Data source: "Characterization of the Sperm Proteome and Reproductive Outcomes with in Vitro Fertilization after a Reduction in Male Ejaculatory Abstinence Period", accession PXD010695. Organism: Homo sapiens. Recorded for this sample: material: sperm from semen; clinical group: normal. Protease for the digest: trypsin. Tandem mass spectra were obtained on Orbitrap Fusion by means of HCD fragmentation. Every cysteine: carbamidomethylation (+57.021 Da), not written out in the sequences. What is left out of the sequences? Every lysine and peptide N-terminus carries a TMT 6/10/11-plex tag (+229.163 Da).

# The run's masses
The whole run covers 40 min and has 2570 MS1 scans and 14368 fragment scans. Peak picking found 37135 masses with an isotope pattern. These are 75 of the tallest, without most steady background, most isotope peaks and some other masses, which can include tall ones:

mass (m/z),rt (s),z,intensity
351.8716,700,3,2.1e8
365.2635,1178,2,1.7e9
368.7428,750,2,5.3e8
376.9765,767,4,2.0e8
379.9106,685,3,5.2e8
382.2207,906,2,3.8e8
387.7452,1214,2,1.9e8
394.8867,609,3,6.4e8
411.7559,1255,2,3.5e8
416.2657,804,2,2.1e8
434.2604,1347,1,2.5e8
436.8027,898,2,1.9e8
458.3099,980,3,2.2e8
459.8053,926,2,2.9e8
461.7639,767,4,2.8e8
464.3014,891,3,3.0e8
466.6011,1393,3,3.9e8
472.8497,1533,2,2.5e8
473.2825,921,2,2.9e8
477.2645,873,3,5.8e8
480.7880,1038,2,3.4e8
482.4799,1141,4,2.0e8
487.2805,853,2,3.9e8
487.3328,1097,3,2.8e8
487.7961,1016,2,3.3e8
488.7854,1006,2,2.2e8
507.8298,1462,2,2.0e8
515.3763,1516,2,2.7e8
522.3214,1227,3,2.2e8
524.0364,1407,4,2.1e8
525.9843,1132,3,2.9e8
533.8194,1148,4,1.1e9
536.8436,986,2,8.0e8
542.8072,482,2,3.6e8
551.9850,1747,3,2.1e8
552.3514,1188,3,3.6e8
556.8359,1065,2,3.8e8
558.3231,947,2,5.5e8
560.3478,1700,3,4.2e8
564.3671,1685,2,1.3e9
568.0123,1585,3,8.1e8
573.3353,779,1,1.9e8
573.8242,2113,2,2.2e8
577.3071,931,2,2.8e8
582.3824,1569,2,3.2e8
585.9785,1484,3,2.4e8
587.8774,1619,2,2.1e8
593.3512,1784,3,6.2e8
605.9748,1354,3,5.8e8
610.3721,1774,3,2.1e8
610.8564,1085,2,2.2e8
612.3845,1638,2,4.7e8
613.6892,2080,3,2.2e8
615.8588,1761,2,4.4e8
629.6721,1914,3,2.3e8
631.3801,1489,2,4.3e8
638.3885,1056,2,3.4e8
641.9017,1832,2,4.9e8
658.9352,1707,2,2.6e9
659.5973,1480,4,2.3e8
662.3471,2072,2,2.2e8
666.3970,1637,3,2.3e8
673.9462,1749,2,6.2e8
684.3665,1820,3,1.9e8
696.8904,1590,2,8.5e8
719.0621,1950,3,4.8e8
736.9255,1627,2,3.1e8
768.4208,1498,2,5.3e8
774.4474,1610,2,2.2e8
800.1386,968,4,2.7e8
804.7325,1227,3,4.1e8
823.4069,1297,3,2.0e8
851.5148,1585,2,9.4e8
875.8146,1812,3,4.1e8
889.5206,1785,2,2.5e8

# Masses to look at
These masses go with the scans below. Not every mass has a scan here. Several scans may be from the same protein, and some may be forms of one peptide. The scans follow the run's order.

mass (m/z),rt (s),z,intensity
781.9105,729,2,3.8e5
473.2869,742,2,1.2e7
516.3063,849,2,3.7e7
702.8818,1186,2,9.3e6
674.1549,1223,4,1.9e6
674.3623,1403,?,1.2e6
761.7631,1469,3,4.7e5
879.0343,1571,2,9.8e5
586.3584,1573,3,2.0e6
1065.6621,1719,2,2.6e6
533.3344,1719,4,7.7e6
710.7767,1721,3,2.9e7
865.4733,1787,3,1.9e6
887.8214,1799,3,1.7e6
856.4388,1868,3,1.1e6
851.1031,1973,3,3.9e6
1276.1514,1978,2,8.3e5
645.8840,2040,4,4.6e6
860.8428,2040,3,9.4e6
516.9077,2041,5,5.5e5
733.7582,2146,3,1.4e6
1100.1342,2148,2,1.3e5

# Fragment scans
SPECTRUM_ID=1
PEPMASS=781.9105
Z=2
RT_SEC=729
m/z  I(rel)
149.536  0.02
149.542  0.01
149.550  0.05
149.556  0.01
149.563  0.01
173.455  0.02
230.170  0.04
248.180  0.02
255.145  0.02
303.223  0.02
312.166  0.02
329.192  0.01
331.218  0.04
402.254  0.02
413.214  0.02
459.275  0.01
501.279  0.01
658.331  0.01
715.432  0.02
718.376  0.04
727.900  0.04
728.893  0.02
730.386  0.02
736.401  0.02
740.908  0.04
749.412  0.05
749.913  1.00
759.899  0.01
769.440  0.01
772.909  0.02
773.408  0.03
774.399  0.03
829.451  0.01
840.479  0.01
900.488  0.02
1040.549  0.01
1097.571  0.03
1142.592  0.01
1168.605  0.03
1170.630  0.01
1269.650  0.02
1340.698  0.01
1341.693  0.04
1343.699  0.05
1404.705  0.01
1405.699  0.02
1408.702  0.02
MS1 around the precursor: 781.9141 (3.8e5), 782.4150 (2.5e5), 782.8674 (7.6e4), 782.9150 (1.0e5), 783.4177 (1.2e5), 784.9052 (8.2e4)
Call: TAGGM(ox)AVAGTATGPR
Confidence in the match: high
Protein: Golgi-associated RAB2 interactor protein 3 (GARIN3, Q8TC56)
Annotated peaks: {"329.192": "y3", "501.279": "y5", "730.386": "y8", "829.451": "y9", "900.488": "y10", "331.218": "b1", "402.254": "b2", "459.275": "b3", "255.145": "y2-17", "312.166": "y3-17", "413.214": "y4-17", "1040.549": "y12-64", "1097.571": "y13-64", "1168.605": "y14-64", "769.440": "b7-64", "840.479": "b8-64", "1170.630": "b12-64", "303.223": "a1", "749.913": "precursor-64(2+)", "772.909": "precursor-18(2+)", "230.170": "cleaved tag", "773.408": "precursor-18(2+) M+1"}

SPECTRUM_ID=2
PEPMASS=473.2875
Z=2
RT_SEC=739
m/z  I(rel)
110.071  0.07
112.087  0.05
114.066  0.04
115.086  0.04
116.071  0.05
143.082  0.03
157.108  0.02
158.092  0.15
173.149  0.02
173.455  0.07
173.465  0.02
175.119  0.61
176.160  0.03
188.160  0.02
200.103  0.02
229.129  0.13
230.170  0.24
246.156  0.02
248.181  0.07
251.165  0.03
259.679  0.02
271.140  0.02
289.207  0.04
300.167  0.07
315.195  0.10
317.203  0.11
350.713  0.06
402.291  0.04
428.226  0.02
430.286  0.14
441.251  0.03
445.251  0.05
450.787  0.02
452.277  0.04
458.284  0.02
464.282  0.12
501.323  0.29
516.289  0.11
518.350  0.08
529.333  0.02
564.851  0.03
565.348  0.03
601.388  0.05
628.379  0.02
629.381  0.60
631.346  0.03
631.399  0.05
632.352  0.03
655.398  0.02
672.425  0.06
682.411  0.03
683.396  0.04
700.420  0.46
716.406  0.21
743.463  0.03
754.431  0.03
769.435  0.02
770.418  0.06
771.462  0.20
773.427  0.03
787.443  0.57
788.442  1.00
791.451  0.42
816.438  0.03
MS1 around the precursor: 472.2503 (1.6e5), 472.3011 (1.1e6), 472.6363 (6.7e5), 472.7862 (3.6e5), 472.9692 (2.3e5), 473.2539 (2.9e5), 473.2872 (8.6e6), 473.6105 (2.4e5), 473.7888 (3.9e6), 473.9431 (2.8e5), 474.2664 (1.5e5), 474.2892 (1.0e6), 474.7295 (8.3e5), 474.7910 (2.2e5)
Call: SLAQAAR
Confidence in the match: very high
Protein: Talin-1 (TLN1, Q9Y490)
Annotated peaks: {"175.119": "y1", "246.156": "y2", "445.251": "y4", "516.289": "y5", "317.203": "b1", "430.286": "b2", "501.323": "b3", "629.381": "b4", "700.420": "b5", "771.462": "b6", "157.108": "y1-18", "158.092": "y1-17", "229.129": "y2-17", "300.167": "y3-17", "428.226": "y4-17", "682.411": "b5-18", "683.396": "b5-17", "754.431": "b6-17", "289.207": "a1", "402.291": "a2", "601.388": "a4", "672.425": "a5", "743.463": "a6", "464.282": "precursor-18(2+)", "115.086": "internal AA-28", "143.082": "internal AA", "200.103": "internal AQ", "271.140": "internal AQA", "112.087": "immonium R-17", "230.170": "cleaved tag"}

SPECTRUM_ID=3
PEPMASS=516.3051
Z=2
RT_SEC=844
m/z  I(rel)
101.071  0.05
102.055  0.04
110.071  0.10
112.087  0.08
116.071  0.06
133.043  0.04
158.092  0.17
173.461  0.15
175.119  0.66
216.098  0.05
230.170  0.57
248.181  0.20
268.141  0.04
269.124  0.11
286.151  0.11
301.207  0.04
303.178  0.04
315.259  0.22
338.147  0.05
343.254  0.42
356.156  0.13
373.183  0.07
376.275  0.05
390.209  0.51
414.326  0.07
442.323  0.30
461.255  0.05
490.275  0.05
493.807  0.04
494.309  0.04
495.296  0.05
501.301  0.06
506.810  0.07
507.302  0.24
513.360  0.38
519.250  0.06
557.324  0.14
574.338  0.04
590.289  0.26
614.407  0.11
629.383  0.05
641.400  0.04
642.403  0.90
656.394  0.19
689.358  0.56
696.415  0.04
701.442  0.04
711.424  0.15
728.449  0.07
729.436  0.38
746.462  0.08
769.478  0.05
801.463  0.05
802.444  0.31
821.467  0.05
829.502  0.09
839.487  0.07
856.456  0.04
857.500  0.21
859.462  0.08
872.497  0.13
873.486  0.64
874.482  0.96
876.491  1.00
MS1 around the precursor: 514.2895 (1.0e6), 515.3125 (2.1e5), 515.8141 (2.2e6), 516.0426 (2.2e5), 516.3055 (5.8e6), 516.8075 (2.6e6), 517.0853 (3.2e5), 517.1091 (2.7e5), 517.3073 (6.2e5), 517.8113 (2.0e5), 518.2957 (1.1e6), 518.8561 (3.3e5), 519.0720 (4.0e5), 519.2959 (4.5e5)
Call: LVAESQR
Confidence in the match: very high
Protein: Tektin-1 (TEKT1, Q969V4)
Annotated peaks: {"175.119": "y1", "303.178": "y2", "390.209": "y3", "519.250": "y4", "590.289": "y5", "689.358": "y6", "343.254": "b1", "442.323": "b2", "513.360": "b3", "642.403": "b4", "729.436": "b5", "857.500": "b6", "158.092": "y1-17", "286.151": "y2-17", "373.183": "y3-17", "711.424": "b5-18", "839.487": "b6-18", "315.259": "a1", "414.326": "a2", "614.407": "a4", "701.442": "a5", "829.502": "a6", "507.302": "precursor-18(2+)", "216.098": "internal SQ", "101.071": "immonium Q", "102.055": "immonium E", "112.087": "immonium R-17", "230.170": "cleaved tag"}

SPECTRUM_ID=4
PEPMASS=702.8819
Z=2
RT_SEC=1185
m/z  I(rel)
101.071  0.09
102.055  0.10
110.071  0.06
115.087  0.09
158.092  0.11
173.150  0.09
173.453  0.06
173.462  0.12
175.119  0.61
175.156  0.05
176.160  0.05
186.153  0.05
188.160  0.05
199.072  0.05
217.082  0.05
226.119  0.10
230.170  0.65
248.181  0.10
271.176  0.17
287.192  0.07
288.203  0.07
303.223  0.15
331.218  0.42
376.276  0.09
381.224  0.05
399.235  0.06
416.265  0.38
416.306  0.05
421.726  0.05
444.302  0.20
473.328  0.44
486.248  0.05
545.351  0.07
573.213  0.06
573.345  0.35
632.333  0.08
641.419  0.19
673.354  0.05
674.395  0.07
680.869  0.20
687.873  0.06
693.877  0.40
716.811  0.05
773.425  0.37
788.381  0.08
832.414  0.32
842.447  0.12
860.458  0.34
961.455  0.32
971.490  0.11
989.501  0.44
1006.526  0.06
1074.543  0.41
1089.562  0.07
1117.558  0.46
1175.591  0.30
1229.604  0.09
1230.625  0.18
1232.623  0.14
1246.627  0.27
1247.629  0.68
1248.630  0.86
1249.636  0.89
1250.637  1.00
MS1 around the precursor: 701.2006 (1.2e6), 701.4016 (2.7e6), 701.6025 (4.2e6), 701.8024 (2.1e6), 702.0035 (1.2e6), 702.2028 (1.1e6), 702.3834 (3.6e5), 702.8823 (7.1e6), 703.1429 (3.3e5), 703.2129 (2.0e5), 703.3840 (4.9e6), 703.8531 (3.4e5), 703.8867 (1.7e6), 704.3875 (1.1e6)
Call: TLEEASEQIR
Confidence in the match: very high
Protein: Tektin-1 (TEKT1, Q969V4)
Annotated peaks: {"175.119": "y1", "288.203": "y2", "416.265": "y3", "632.333": "y5", "832.414": "y7", "961.455": "y8", "1074.543": "y9", "331.218": "b1", "444.302": "b2", "573.345": "b3", "773.425": "b5", "860.458": "b6", "989.501": "b7", "1117.558": "b8", "158.092": "y1-17", "271.176": "y2-17", "399.235": "y3-17", "842.447": "b6-18", "971.490": "b7-18", "303.223": "a1", "416.306": "a2", "545.351": "a3", "1089.562": "a8", "693.877": "precursor-18(2+)", "199.072": "internal SE-18", "217.082": "internal SE", "101.071": "immonium Q", "102.055": "immonium E", "230.170": "cleaved tag"}

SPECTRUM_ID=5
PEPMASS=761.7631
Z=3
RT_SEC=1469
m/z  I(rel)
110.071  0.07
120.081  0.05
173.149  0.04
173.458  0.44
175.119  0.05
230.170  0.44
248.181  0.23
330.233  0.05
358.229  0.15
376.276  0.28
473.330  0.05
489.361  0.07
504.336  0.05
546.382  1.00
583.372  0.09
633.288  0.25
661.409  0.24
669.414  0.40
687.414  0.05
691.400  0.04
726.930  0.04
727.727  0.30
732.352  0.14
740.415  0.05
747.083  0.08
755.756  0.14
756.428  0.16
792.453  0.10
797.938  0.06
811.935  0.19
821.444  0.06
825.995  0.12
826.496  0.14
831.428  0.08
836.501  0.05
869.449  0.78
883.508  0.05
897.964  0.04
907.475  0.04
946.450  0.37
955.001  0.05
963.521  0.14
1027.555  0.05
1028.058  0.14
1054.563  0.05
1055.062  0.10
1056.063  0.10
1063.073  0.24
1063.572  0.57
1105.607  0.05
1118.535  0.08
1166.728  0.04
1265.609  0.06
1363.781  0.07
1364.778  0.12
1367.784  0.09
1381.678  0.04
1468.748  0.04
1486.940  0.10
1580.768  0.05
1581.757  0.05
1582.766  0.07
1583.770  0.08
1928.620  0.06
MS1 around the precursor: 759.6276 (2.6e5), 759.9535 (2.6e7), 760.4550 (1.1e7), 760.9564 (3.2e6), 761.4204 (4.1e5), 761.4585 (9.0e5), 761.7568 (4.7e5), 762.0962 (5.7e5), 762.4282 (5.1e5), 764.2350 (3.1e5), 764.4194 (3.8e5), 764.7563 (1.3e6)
Call: QCDVVDTAFKN(deam)GLK
Confidence in the match: very high
Protein: Tektin-1 (TEKT1, Q969V4)
Annotated peaks: {"376.276": "y1", "489.361": "y2", "546.382": "y3", "661.409": "y4", "583.372": "y6(2+)", "669.414": "y8(2+)", "726.930": "y9(2+)", "825.995": "y11(2+)", "883.508": "y12(2+)", "963.521": "y13(2+)", "358.229": "b1", "633.288": "b3", "732.352": "b4", "831.428": "b5", "946.450": "b6", "1118.535": "b8", "1265.609": "b9", "811.935": "b10(2+)", "869.449": "b11(2+)", "897.964": "b12(2+)", "330.233": "a1", "755.756": "precursor-18(3+)", "691.400": "internal AFKN(deam)", "120.081": "immonium F", "230.170": "cleaved tag", "826.496": "y11(2+) M+1"}

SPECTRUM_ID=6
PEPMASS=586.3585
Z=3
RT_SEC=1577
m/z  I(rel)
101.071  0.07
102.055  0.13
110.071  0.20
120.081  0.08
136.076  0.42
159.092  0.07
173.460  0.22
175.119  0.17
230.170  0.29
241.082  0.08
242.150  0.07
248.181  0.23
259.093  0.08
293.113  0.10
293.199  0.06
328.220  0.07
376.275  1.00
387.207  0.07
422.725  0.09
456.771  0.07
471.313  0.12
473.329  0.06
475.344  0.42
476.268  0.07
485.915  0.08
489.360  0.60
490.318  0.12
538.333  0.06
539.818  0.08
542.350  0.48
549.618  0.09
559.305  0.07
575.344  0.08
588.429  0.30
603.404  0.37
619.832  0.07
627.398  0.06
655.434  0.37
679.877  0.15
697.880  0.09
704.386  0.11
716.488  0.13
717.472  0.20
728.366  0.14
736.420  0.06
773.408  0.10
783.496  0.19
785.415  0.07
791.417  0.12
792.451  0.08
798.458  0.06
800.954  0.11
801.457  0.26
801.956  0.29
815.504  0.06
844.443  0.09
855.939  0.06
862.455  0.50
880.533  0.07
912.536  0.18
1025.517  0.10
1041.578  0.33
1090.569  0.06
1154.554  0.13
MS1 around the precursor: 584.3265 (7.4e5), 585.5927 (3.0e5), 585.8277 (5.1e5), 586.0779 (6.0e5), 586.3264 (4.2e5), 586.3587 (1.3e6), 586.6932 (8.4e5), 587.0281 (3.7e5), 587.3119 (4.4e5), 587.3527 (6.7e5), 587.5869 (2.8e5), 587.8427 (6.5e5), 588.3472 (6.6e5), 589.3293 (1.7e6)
Call: QLALQEEIQVK
Confidence in the match: very high
Protein: Tektin-1 (TEKT1, Q969V4)
Annotated peaks: {"376.275": "y1", "475.344": "y2", "603.404": "y3", "716.488": "y4", "471.313": "b2", "542.350": "b3", "655.434": "b4", "783.496": "b5", "912.536": "b6", "1041.578": "b7", "101.071": "immonium Q", "102.055": "immonium E", "230.170": "cleaved tag"}

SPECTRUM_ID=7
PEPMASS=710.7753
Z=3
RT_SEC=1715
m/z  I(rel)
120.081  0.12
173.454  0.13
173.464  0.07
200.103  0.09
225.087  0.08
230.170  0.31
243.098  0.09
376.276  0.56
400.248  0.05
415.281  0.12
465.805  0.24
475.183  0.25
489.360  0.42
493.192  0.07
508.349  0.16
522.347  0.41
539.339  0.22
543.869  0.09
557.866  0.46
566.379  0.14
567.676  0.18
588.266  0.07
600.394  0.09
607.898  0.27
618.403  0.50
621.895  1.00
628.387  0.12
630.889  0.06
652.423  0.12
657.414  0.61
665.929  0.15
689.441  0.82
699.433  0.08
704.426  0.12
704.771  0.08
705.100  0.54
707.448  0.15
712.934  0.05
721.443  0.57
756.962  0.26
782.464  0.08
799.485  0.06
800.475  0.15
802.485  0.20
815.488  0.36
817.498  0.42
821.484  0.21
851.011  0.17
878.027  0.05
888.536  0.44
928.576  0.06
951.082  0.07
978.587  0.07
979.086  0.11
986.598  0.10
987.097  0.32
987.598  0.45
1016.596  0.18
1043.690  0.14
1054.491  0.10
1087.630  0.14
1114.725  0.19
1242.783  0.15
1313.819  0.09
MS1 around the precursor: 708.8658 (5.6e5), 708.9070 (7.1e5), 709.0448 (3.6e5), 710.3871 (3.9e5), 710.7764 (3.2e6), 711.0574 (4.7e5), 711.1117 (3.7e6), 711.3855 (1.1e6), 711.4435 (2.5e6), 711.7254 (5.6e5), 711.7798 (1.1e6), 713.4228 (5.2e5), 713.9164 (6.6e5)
Call: LKETLAQAQAELK
Confidence in the match: very high
Protein: Tektin-1 (TEKT1, Q969V4)
Annotated peaks: {"376.276": "y1", "489.360": "y2", "618.403": "y3", "689.441": "y4", "817.498": "y5", "888.536": "y6", "1016.596": "y7", "1087.630": "y8", "415.281": "b3(2+)", "465.805": "b4(2+)", "1043.690": "b5", "522.347": "b5(2+)", "1114.725": "b6", "557.866": "b6(2+)", "1242.783": "b7", "621.895": "b7(2+)", "1313.819": "b8", "657.414": "b8(2+)", "721.443": "b9(2+)", "756.962": "b10(2+)", "821.484": "b11(2+)", "878.027": "b12(2+)", "600.394": "y3-18", "799.485": "y5-18", "800.475": "y5-17", "400.248": "y5-18(2+)", "712.934": "b9-17(2+)", "704.771": "precursor-18(3+)", "705.100": "precursor-17(3+)", "200.103": "internal AQ", "230.170": "cleaved tag"}

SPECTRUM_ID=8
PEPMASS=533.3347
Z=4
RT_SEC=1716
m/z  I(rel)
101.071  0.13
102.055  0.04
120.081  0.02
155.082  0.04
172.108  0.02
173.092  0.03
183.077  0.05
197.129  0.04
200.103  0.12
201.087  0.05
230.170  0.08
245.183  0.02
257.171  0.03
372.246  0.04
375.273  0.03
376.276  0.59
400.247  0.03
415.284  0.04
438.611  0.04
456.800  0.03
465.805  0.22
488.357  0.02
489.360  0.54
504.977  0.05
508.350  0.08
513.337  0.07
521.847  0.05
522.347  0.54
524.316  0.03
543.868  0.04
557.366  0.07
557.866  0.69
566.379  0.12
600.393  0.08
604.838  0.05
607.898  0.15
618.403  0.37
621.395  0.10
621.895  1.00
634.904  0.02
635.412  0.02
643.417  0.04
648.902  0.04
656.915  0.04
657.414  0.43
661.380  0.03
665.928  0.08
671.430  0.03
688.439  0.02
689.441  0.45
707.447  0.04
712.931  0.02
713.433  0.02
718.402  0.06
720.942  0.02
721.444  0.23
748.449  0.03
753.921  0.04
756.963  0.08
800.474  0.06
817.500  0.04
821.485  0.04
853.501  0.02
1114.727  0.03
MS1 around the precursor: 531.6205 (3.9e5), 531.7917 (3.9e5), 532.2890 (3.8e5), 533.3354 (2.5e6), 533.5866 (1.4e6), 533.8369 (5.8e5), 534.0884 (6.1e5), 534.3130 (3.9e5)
Same neutral mass as scan 7, at another charge and at about the same time. The peaks in common include that scan's b9(2+), b10(2+), b11(2+), y1, y2, y3, y4 and y5.
Call: LKETLAQAQAELK
Confidence in the match: very high
Protein: Tektin-1 (TEKT1, Q969V4)
Annotated peaks: {"376.276": "y1", "489.360": "y2", "245.183": "y2(2+)", "618.403": "y3", "689.441": "y4", "817.500": "y5", "415.284": "b3(2+)", "465.805": "b4(2+)", "522.347": "b5(2+)", "1114.727": "b6", "557.866": "b6(2+)", "621.895": "b7(2+)", "657.414": "b8(2+)", "721.444": "b9(2+)", "756.963": "b10(2+)", "821.485": "b11(2+)", "600.393": "y3-18", "671.430": "y4-18", "800.474": "y5-17", "400.247": "y5-18(2+)", "456.800": "b4-18(2+)", "513.337": "b5-18(2+)", "648.902": "b8-17(2+)", "712.931": "b9-17(2+)", "748.449": "b10-17(2+)", "172.108": "internal AQ-28", "173.092": "internal AE-28", "183.077": "internal AE-18", "200.103": "internal AQ", "201.087": "internal AE", "101.071": "immonium Q", "102.055": "immonium E", "230.170": "cleaved tag", "713.433": "b9-17(2+) M+1"}

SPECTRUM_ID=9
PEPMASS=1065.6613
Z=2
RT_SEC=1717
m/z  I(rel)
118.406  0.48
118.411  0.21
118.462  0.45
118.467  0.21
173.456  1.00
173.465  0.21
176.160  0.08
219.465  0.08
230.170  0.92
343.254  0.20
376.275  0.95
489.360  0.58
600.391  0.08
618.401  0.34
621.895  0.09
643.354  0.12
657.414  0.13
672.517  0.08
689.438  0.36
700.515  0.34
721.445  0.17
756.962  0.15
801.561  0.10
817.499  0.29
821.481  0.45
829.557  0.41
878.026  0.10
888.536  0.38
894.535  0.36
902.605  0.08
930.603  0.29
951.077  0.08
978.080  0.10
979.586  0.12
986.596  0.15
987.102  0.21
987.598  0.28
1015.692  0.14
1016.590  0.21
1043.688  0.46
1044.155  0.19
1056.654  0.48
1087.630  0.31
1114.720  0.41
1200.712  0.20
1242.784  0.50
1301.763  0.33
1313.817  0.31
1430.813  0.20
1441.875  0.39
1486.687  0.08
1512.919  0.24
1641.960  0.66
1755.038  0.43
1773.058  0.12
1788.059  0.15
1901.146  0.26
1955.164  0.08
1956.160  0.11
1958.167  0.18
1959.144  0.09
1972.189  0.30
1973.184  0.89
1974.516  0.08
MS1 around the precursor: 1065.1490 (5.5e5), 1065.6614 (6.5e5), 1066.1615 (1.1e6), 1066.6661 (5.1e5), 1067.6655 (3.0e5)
The same neutral mass as scan 8, in a different charge state and at about the same time. Shared peaks include that scan's b9(2+), b10(2+), b11(2+), y1, y2, y3, y4 and y5.
Call: LKETLAQAQAELK
Confidence in the match: very high
Protein: Tektin-1 (TEKT1, Q969V4)
Annotated peaks: {"376.275": "y1", "489.360": "y2", "618.401": "y3", "689.438": "y4", "817.499": "y5", "888.536": "y6", "1016.590": "y7", "1087.630": "y8", "1200.712": "y9", "1301.763": "y10", "1430.813": "y11", "1788.059": "y12", "894.535": "y12(2+)", "343.254": "b1", "700.515": "b2", "829.557": "b3", "930.603": "b4", "1043.688": "b5", "1114.720": "b6", "1242.784": "b7", "621.895": "b7(2+)", "1313.817": "b8", "657.414": "b8(2+)", "1441.875": "b9", "721.445": "b9(2+)", "1512.919": "b10", "756.962": "b10(2+)", "1641.960": "b11", "821.481": "b11(2+)", "1755.038": "b12", "878.026": "b12(2+)", "600.391": "y3-18", "672.517": "a2", "801.561": "a3", "902.605": "a4", "1015.692": "a5", "1056.654": "precursor-18(2+)", "230.170": "cleaved tag"}

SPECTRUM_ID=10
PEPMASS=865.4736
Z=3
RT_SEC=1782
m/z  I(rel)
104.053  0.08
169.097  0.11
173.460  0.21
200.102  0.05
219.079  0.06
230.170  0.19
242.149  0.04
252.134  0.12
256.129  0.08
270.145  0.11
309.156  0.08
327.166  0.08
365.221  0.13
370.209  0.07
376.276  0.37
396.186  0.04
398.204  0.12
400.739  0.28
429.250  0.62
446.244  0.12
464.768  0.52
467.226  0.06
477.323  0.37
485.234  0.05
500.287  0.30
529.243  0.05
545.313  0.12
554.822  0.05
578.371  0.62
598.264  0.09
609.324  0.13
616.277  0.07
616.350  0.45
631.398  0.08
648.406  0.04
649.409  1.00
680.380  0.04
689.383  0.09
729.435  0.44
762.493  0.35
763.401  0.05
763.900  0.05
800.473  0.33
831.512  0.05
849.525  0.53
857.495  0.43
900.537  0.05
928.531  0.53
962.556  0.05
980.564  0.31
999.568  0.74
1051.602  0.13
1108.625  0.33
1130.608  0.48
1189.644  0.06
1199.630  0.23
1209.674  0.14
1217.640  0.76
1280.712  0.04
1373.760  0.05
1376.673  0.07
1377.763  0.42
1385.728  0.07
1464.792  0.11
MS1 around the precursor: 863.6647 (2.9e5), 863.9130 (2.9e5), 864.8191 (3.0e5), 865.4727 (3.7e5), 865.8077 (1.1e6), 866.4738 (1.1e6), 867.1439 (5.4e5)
Call: TDVAIAGAAMSPATGAMSIATTK
Confidence in the match: very high
Protein: Golgi-associated RAB2 interactor protein 3 (GARIN3, Q8TC56)
Annotated peaks: {"376.276": "y1", "477.323": "y2", "578.371": "y3", "649.409": "y4", "762.493": "y5", "849.525": "y6", "980.564": "y7", "1051.602": "y8", "1108.625": "y9", "1209.674": "y10", "1280.712": "y11", "1377.763": "y12", "689.383": "y12(2+)", "1464.792": "y13", "446.244": "b2", "545.313": "b3", "616.350": "b4", "729.435": "b5", "800.473": "b6", "857.495": "b7", "928.531": "b8", "999.568": "b9", "1130.608": "b10", "1217.640": "b11", "1385.728": "b13", "631.398": "y4-18", "831.512": "y6-18", "962.556": "y7-18", "680.380": "y12-18(2+)", "1199.630": "b11-18", "900.537": "a8", "1189.644": "a11", "169.097": "internal PA", "200.102": "internal AGA", "219.079": "internal MS", "242.149": "internal IAG", "252.134": "internal PAT-18", "256.129": "internal SPA", "270.145": "internal PAT", "327.166": "internal PATG", "398.204": "internal PATGA", "529.243": "internal PATGAM", "104.053": "immonium M", "230.170": "cleaved tag"}

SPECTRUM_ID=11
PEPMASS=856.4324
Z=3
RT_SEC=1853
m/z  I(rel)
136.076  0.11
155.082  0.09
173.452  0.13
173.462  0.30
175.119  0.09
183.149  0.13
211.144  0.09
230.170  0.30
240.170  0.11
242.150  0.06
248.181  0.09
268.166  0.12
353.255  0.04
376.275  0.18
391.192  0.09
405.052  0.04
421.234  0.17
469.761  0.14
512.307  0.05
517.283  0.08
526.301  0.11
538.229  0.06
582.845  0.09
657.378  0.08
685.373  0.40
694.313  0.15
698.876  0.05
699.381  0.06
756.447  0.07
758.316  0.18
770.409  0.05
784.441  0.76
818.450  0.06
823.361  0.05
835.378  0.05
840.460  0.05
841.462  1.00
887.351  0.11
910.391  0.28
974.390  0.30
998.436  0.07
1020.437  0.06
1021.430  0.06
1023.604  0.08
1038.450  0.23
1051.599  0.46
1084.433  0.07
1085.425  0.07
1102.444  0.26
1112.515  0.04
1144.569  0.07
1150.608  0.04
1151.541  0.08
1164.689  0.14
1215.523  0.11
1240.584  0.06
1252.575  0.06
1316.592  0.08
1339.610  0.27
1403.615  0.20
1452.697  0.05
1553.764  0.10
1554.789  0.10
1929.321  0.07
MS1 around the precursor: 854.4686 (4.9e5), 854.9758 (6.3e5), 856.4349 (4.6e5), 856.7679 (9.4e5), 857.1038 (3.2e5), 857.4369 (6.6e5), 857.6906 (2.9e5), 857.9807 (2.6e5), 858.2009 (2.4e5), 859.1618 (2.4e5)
Call: TEGPAVGPLISTLQSEGYM(ox)SER
Confidence in the match: very high
Protein: Golgi-associated RAB2 interactor protein 3 (GARIN3, Q8TC56)
Annotated peaks: {"175.119": "y1", "391.192": "y3", "538.229": "y4", "758.316": "y6", "887.351": "y7", "974.390": "y8", "1102.444": "y9", "1215.523": "y10", "1316.592": "y11", "1403.615": "y12", "517.283": "b3", "685.373": "b5", "784.441": "b6", "841.462": "b7", "1051.599": "b9", "1164.689": "b10", "694.313": "y6-64", "823.361": "y7-64", "910.391": "y8-64", "1038.450": "y9-64", "1084.433": "y9-18", "1085.425": "y9-17", "1151.541": "y10-64", "1252.575": "y11-64", "1339.610": "y12-64", "1452.697": "y13-64", "657.378": "a5", "756.447": "a6", "1023.604": "a9", "155.082": "internal GP", "183.149": "internal PL-28", "211.144": "internal PL", "242.150": "internal LQ", "268.166": "internal PAV", "512.307": "internal PLIST", "136.076": "immonium Y", "230.170": "cleaved tag"}

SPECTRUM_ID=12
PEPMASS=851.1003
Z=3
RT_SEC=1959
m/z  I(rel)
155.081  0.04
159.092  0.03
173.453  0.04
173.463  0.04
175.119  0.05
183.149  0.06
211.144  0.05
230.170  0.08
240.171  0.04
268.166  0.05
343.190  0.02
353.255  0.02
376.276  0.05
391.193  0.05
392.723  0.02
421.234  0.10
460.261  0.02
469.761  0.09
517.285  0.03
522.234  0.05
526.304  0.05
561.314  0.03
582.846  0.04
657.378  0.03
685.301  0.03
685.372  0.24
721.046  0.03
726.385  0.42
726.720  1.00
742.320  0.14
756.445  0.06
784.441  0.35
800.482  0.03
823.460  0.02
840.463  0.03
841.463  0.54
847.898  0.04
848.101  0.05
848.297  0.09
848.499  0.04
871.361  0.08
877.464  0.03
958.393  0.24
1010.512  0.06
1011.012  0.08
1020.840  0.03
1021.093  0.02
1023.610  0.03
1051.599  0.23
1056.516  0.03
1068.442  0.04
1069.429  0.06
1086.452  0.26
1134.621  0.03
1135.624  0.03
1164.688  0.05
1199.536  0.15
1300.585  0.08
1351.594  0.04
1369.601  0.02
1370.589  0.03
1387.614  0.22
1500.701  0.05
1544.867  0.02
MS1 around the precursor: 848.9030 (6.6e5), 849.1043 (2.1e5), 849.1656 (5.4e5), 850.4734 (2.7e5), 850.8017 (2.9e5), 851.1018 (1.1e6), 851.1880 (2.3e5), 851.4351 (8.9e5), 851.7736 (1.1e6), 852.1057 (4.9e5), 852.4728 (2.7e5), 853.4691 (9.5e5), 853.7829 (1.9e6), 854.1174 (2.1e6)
Against scan 11, the neutral mass is about 16.00 Da lighter. The peaks in common include scan 11's b3, b5, b6, b7, b9, b10, y1 and y3. Moved by the same mass: scan 11's y4 to 522.234, y6 to 742.320, y7 to 871.361, y8 to 958.393, y9 to 1086.452.
Call: TEGPAVGPLISTLQSEGYMSER
Confidence in the match: very high
Protein: Golgi-associated RAB2 interactor protein 3 (GARIN3, Q8TC56)
Annotated peaks: {"175.119": "y1", "391.193": "y3", "522.234": "y4", "685.301": "y5", "742.320": "y6", "871.361": "y7", "958.393": "y8", "1086.452": "y9", "1199.536": "y10", "1300.585": "y11", "1387.614": "y12", "1500.701": "y13", "460.261": "b2", "517.285": "b3", "685.372": "b5", "784.441": "b6", "841.463": "b7", "1051.599": "b9", "1164.688": "b10", "1068.442": "y9-18", "1069.429": "y9-17", "1369.601": "y12-18", "1370.589": "y12-17", "823.460": "b7-18", "657.378": "a5", "756.445": "a6", "1023.610": "a9", "155.081": "internal GP", "183.149": "internal PL-28", "211.144": "internal PL", "268.166": "internal PAV", "230.170": "cleaved tag"}

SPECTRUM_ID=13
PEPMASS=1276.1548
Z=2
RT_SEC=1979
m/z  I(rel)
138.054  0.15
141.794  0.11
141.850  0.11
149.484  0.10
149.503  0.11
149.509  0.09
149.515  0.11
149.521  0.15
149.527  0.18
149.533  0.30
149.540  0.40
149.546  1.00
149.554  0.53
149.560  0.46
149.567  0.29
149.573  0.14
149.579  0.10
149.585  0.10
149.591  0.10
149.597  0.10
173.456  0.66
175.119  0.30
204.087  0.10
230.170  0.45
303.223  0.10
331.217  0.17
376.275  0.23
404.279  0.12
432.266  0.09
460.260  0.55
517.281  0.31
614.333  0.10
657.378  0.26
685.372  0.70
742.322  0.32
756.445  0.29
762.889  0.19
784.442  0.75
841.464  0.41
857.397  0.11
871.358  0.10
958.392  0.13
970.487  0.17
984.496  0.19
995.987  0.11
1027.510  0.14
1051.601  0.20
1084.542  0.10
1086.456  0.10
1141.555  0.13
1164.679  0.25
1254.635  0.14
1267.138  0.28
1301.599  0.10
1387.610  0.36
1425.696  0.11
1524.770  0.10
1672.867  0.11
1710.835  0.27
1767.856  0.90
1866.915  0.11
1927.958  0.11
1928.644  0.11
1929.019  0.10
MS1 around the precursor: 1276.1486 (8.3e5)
The same neutral mass as scan 12, at another charge and at about the same time. Recurring here: that scan's b9, b10, y1, y6, y7, y8, y9 and y12.
Call: TEGPAVGPLISTLQSEGYMSER
Confidence in the match: very high
Protein: Golgi-associated RAB2 interactor protein 3 (GARIN3, Q8TC56)
Annotated peaks: {"175.119": "y1", "742.322": "y6", "871.358": "y7", "958.392": "y8", "1086.456": "y9", "1387.610": "y12", "1710.835": "y15", "1767.856": "y16", "1866.915": "y17", "331.217": "b1", "460.260": "b2", "517.281": "b3", "614.333": "b4", "685.372": "b5", "784.442": "b6", "841.464": "b7", "1051.601": "b9", "1164.679": "b10", "303.223": "a1", "432.266": "a2", "657.378": "a5", "756.445": "a6", "1267.138": "precursor-18(2+)", "230.170": "cleaved tag"}

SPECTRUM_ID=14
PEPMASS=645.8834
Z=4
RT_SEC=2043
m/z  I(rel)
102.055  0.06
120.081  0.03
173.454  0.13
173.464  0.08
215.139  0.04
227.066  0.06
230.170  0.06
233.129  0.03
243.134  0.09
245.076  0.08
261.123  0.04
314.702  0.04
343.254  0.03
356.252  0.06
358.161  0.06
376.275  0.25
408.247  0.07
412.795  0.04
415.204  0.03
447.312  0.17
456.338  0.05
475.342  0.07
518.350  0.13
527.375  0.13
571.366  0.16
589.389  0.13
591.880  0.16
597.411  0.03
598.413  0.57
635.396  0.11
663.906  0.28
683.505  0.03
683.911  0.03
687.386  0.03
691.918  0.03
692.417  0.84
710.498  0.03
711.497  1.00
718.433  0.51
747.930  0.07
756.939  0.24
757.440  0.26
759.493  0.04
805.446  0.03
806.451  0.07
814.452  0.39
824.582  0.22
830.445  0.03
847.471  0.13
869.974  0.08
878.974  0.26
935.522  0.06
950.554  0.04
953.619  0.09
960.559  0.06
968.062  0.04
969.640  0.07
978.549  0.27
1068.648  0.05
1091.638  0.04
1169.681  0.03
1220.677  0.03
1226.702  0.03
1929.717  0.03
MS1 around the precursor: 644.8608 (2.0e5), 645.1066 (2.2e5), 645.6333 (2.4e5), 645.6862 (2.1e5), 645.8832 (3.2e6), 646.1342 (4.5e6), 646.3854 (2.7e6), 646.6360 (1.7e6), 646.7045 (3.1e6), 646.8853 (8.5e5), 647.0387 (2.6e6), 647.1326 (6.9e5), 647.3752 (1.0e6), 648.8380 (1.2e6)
Call: LLAALLEDEGGSGRPLLQAAK
Confidence in the match: very high
Protein: Talin-1 (TLN1, Q9Y490)
Annotated peaks: {"376.275": "y1", "447.312": "y2", "518.350": "y3", "759.493": "y5", "591.880": "y9(2+)", "635.396": "y10(2+)", "663.906": "y11(2+)", "692.417": "y12(2+)", "756.939": "y13(2+)", "814.452": "y14(2+)", "878.974": "y15(2+)", "935.522": "y16(2+)", "343.254": "b1", "456.338": "b2", "527.375": "b3", "598.413": "b4", "711.497": "b5", "824.582": "b6", "953.619": "b7", "1068.648": "b8", "806.451": "b14(2+)", "968.062": "b17(2+)", "683.911": "y12-17(2+)", "747.930": "y13-18(2+)", "805.446": "y14-18(2+)", "869.974": "y15-18(2+)", "683.505": "a5", "215.139": "internal LE-28", "227.066": "internal ED-18", "243.134": "internal LE", "245.076": "internal ED", "358.161": "internal LED", "102.055": "immonium E", "230.170": "cleaved tag", "757.440": "y13(2+) M+1"}
Another precursor seems to contribute: DILFPYIEENVK (3+), giving y2 475.342, b3 571.366, y3 589.389, b4 718.433, y5 847.471, y6 960.559, b6 978.549, b7 1091.638, b8 1220.677

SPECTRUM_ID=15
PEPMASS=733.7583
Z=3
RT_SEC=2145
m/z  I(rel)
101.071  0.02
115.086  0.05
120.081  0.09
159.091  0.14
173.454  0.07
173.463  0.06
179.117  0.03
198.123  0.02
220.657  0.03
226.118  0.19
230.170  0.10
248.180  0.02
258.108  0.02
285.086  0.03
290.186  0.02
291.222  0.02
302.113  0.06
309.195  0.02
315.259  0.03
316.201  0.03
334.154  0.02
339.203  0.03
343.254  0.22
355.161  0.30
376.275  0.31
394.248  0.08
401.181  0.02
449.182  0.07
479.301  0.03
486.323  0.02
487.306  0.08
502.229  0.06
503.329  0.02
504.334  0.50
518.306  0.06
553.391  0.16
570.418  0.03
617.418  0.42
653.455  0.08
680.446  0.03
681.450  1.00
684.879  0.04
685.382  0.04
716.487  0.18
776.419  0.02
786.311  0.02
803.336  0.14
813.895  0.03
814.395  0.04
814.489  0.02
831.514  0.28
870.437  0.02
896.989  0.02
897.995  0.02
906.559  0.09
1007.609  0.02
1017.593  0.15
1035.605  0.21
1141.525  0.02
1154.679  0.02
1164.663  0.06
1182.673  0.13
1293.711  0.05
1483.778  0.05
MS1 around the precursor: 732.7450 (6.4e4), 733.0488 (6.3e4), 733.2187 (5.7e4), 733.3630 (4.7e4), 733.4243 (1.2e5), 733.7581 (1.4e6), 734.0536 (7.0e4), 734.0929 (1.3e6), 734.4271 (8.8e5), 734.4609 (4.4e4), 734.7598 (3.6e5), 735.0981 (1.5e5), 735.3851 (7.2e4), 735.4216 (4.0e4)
Call: LPLQPQEFWDVIQK
Confidence in the match: very high
Protein: Dynein axonemal heavy chain 3 (DNAH3, Q8TD57)
Annotated peaks: {"376.275": "y1", "504.334": "y2", "617.418": "y3", "716.487": "y4", "831.514": "y5", "1017.593": "y6", "1164.663": "y7", "1293.711": "y8", "343.254": "b1", "553.391": "b3", "681.450": "b4", "906.559": "b6", "1035.605": "b7", "1182.673": "b8", "1483.778": "b10", "486.323": "y2-18", "487.306": "y2-17", "814.489": "y5-17", "315.259": "a1", "653.455": "a4", "1007.609": "a7", "1154.679": "a8", "198.123": "internal QP-28", "226.118": "internal QP", "258.108": "internal QE", "302.113": "internal WD", "334.154": "internal FW", "339.203": "internal PLQ", "355.161": "internal PQE", "401.181": "internal WDV", "449.182": "internal FWD", "502.229": "internal PQEF", "803.336": "internal PQEFWD", "101.071": "immonium Q", "120.081": "immonium F", "159.091": "immonium W", "230.170": "cleaved tag"}

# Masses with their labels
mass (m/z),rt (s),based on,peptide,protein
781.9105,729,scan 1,TAGGM(ox)AVAGTATGPR,GARIN3
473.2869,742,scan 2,SLAQAAR,TLN1
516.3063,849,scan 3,LVAESQR,TEKT1
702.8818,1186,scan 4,TLEEASEQIR,TEKT1
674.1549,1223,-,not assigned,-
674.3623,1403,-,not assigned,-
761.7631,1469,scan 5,QCDVVDTAFKN(deam)GLK,TEKT1
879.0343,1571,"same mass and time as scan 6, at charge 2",QLALQEEIQVK,TEKT1
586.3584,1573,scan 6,QLALQEEIQVK,TEKT1
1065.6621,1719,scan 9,LKETLAQAQAELK,TEKT1
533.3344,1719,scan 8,LKETLAQAQAELK,TEKT1
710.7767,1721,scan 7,LKETLAQAQAELK,TEKT1
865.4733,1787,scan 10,TDVAIAGAAMSPATGAMSIATTK,GARIN3
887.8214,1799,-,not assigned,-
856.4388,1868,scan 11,TEGPAVGPLISTLQSEGYM(ox)SER,GARIN3
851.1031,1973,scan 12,TEGPAVGPLISTLQSEGYMSER,GARIN3
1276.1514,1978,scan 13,TEGPAVGPLISTLQSEGYMSER,GARIN3
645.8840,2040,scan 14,LLAALLEDEGGSGRPLLQAAK,TLN1
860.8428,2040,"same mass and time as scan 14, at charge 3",LLAALLEDEGGSGRPLLQAAK,TLN1
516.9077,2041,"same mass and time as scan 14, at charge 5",LLAALLEDEGGSGRPLLQAAK,TLN1
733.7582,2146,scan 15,LPLQPQEFWDVIQK,DNAH3
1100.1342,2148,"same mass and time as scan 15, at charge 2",LPLQPQEFWDVIQK,DNAH3

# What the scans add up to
- Scans 1, 10, 11, 12 and 13: 3 peptides of Golgi-associated RAB2 interactor protein 3 (GARIN3, Q8TC56). These scans cover residues 265-302 and 390-411 of its 605 residues.
- Scans 2 and 14: 2 peptides of Talin-1 (TLN1, Q9Y490). These scans cover residues 593-613 and 1130-1136 of its 2541 residues.
- Scans 3, 4, 5, 6, 7, 8 and 9: 5 peptides of Tektin-1 (TEKT1, Q969V4). These scans cover residues 37-43, 153-162, 256-269, 351-363 and 369-379 of its 418 residues.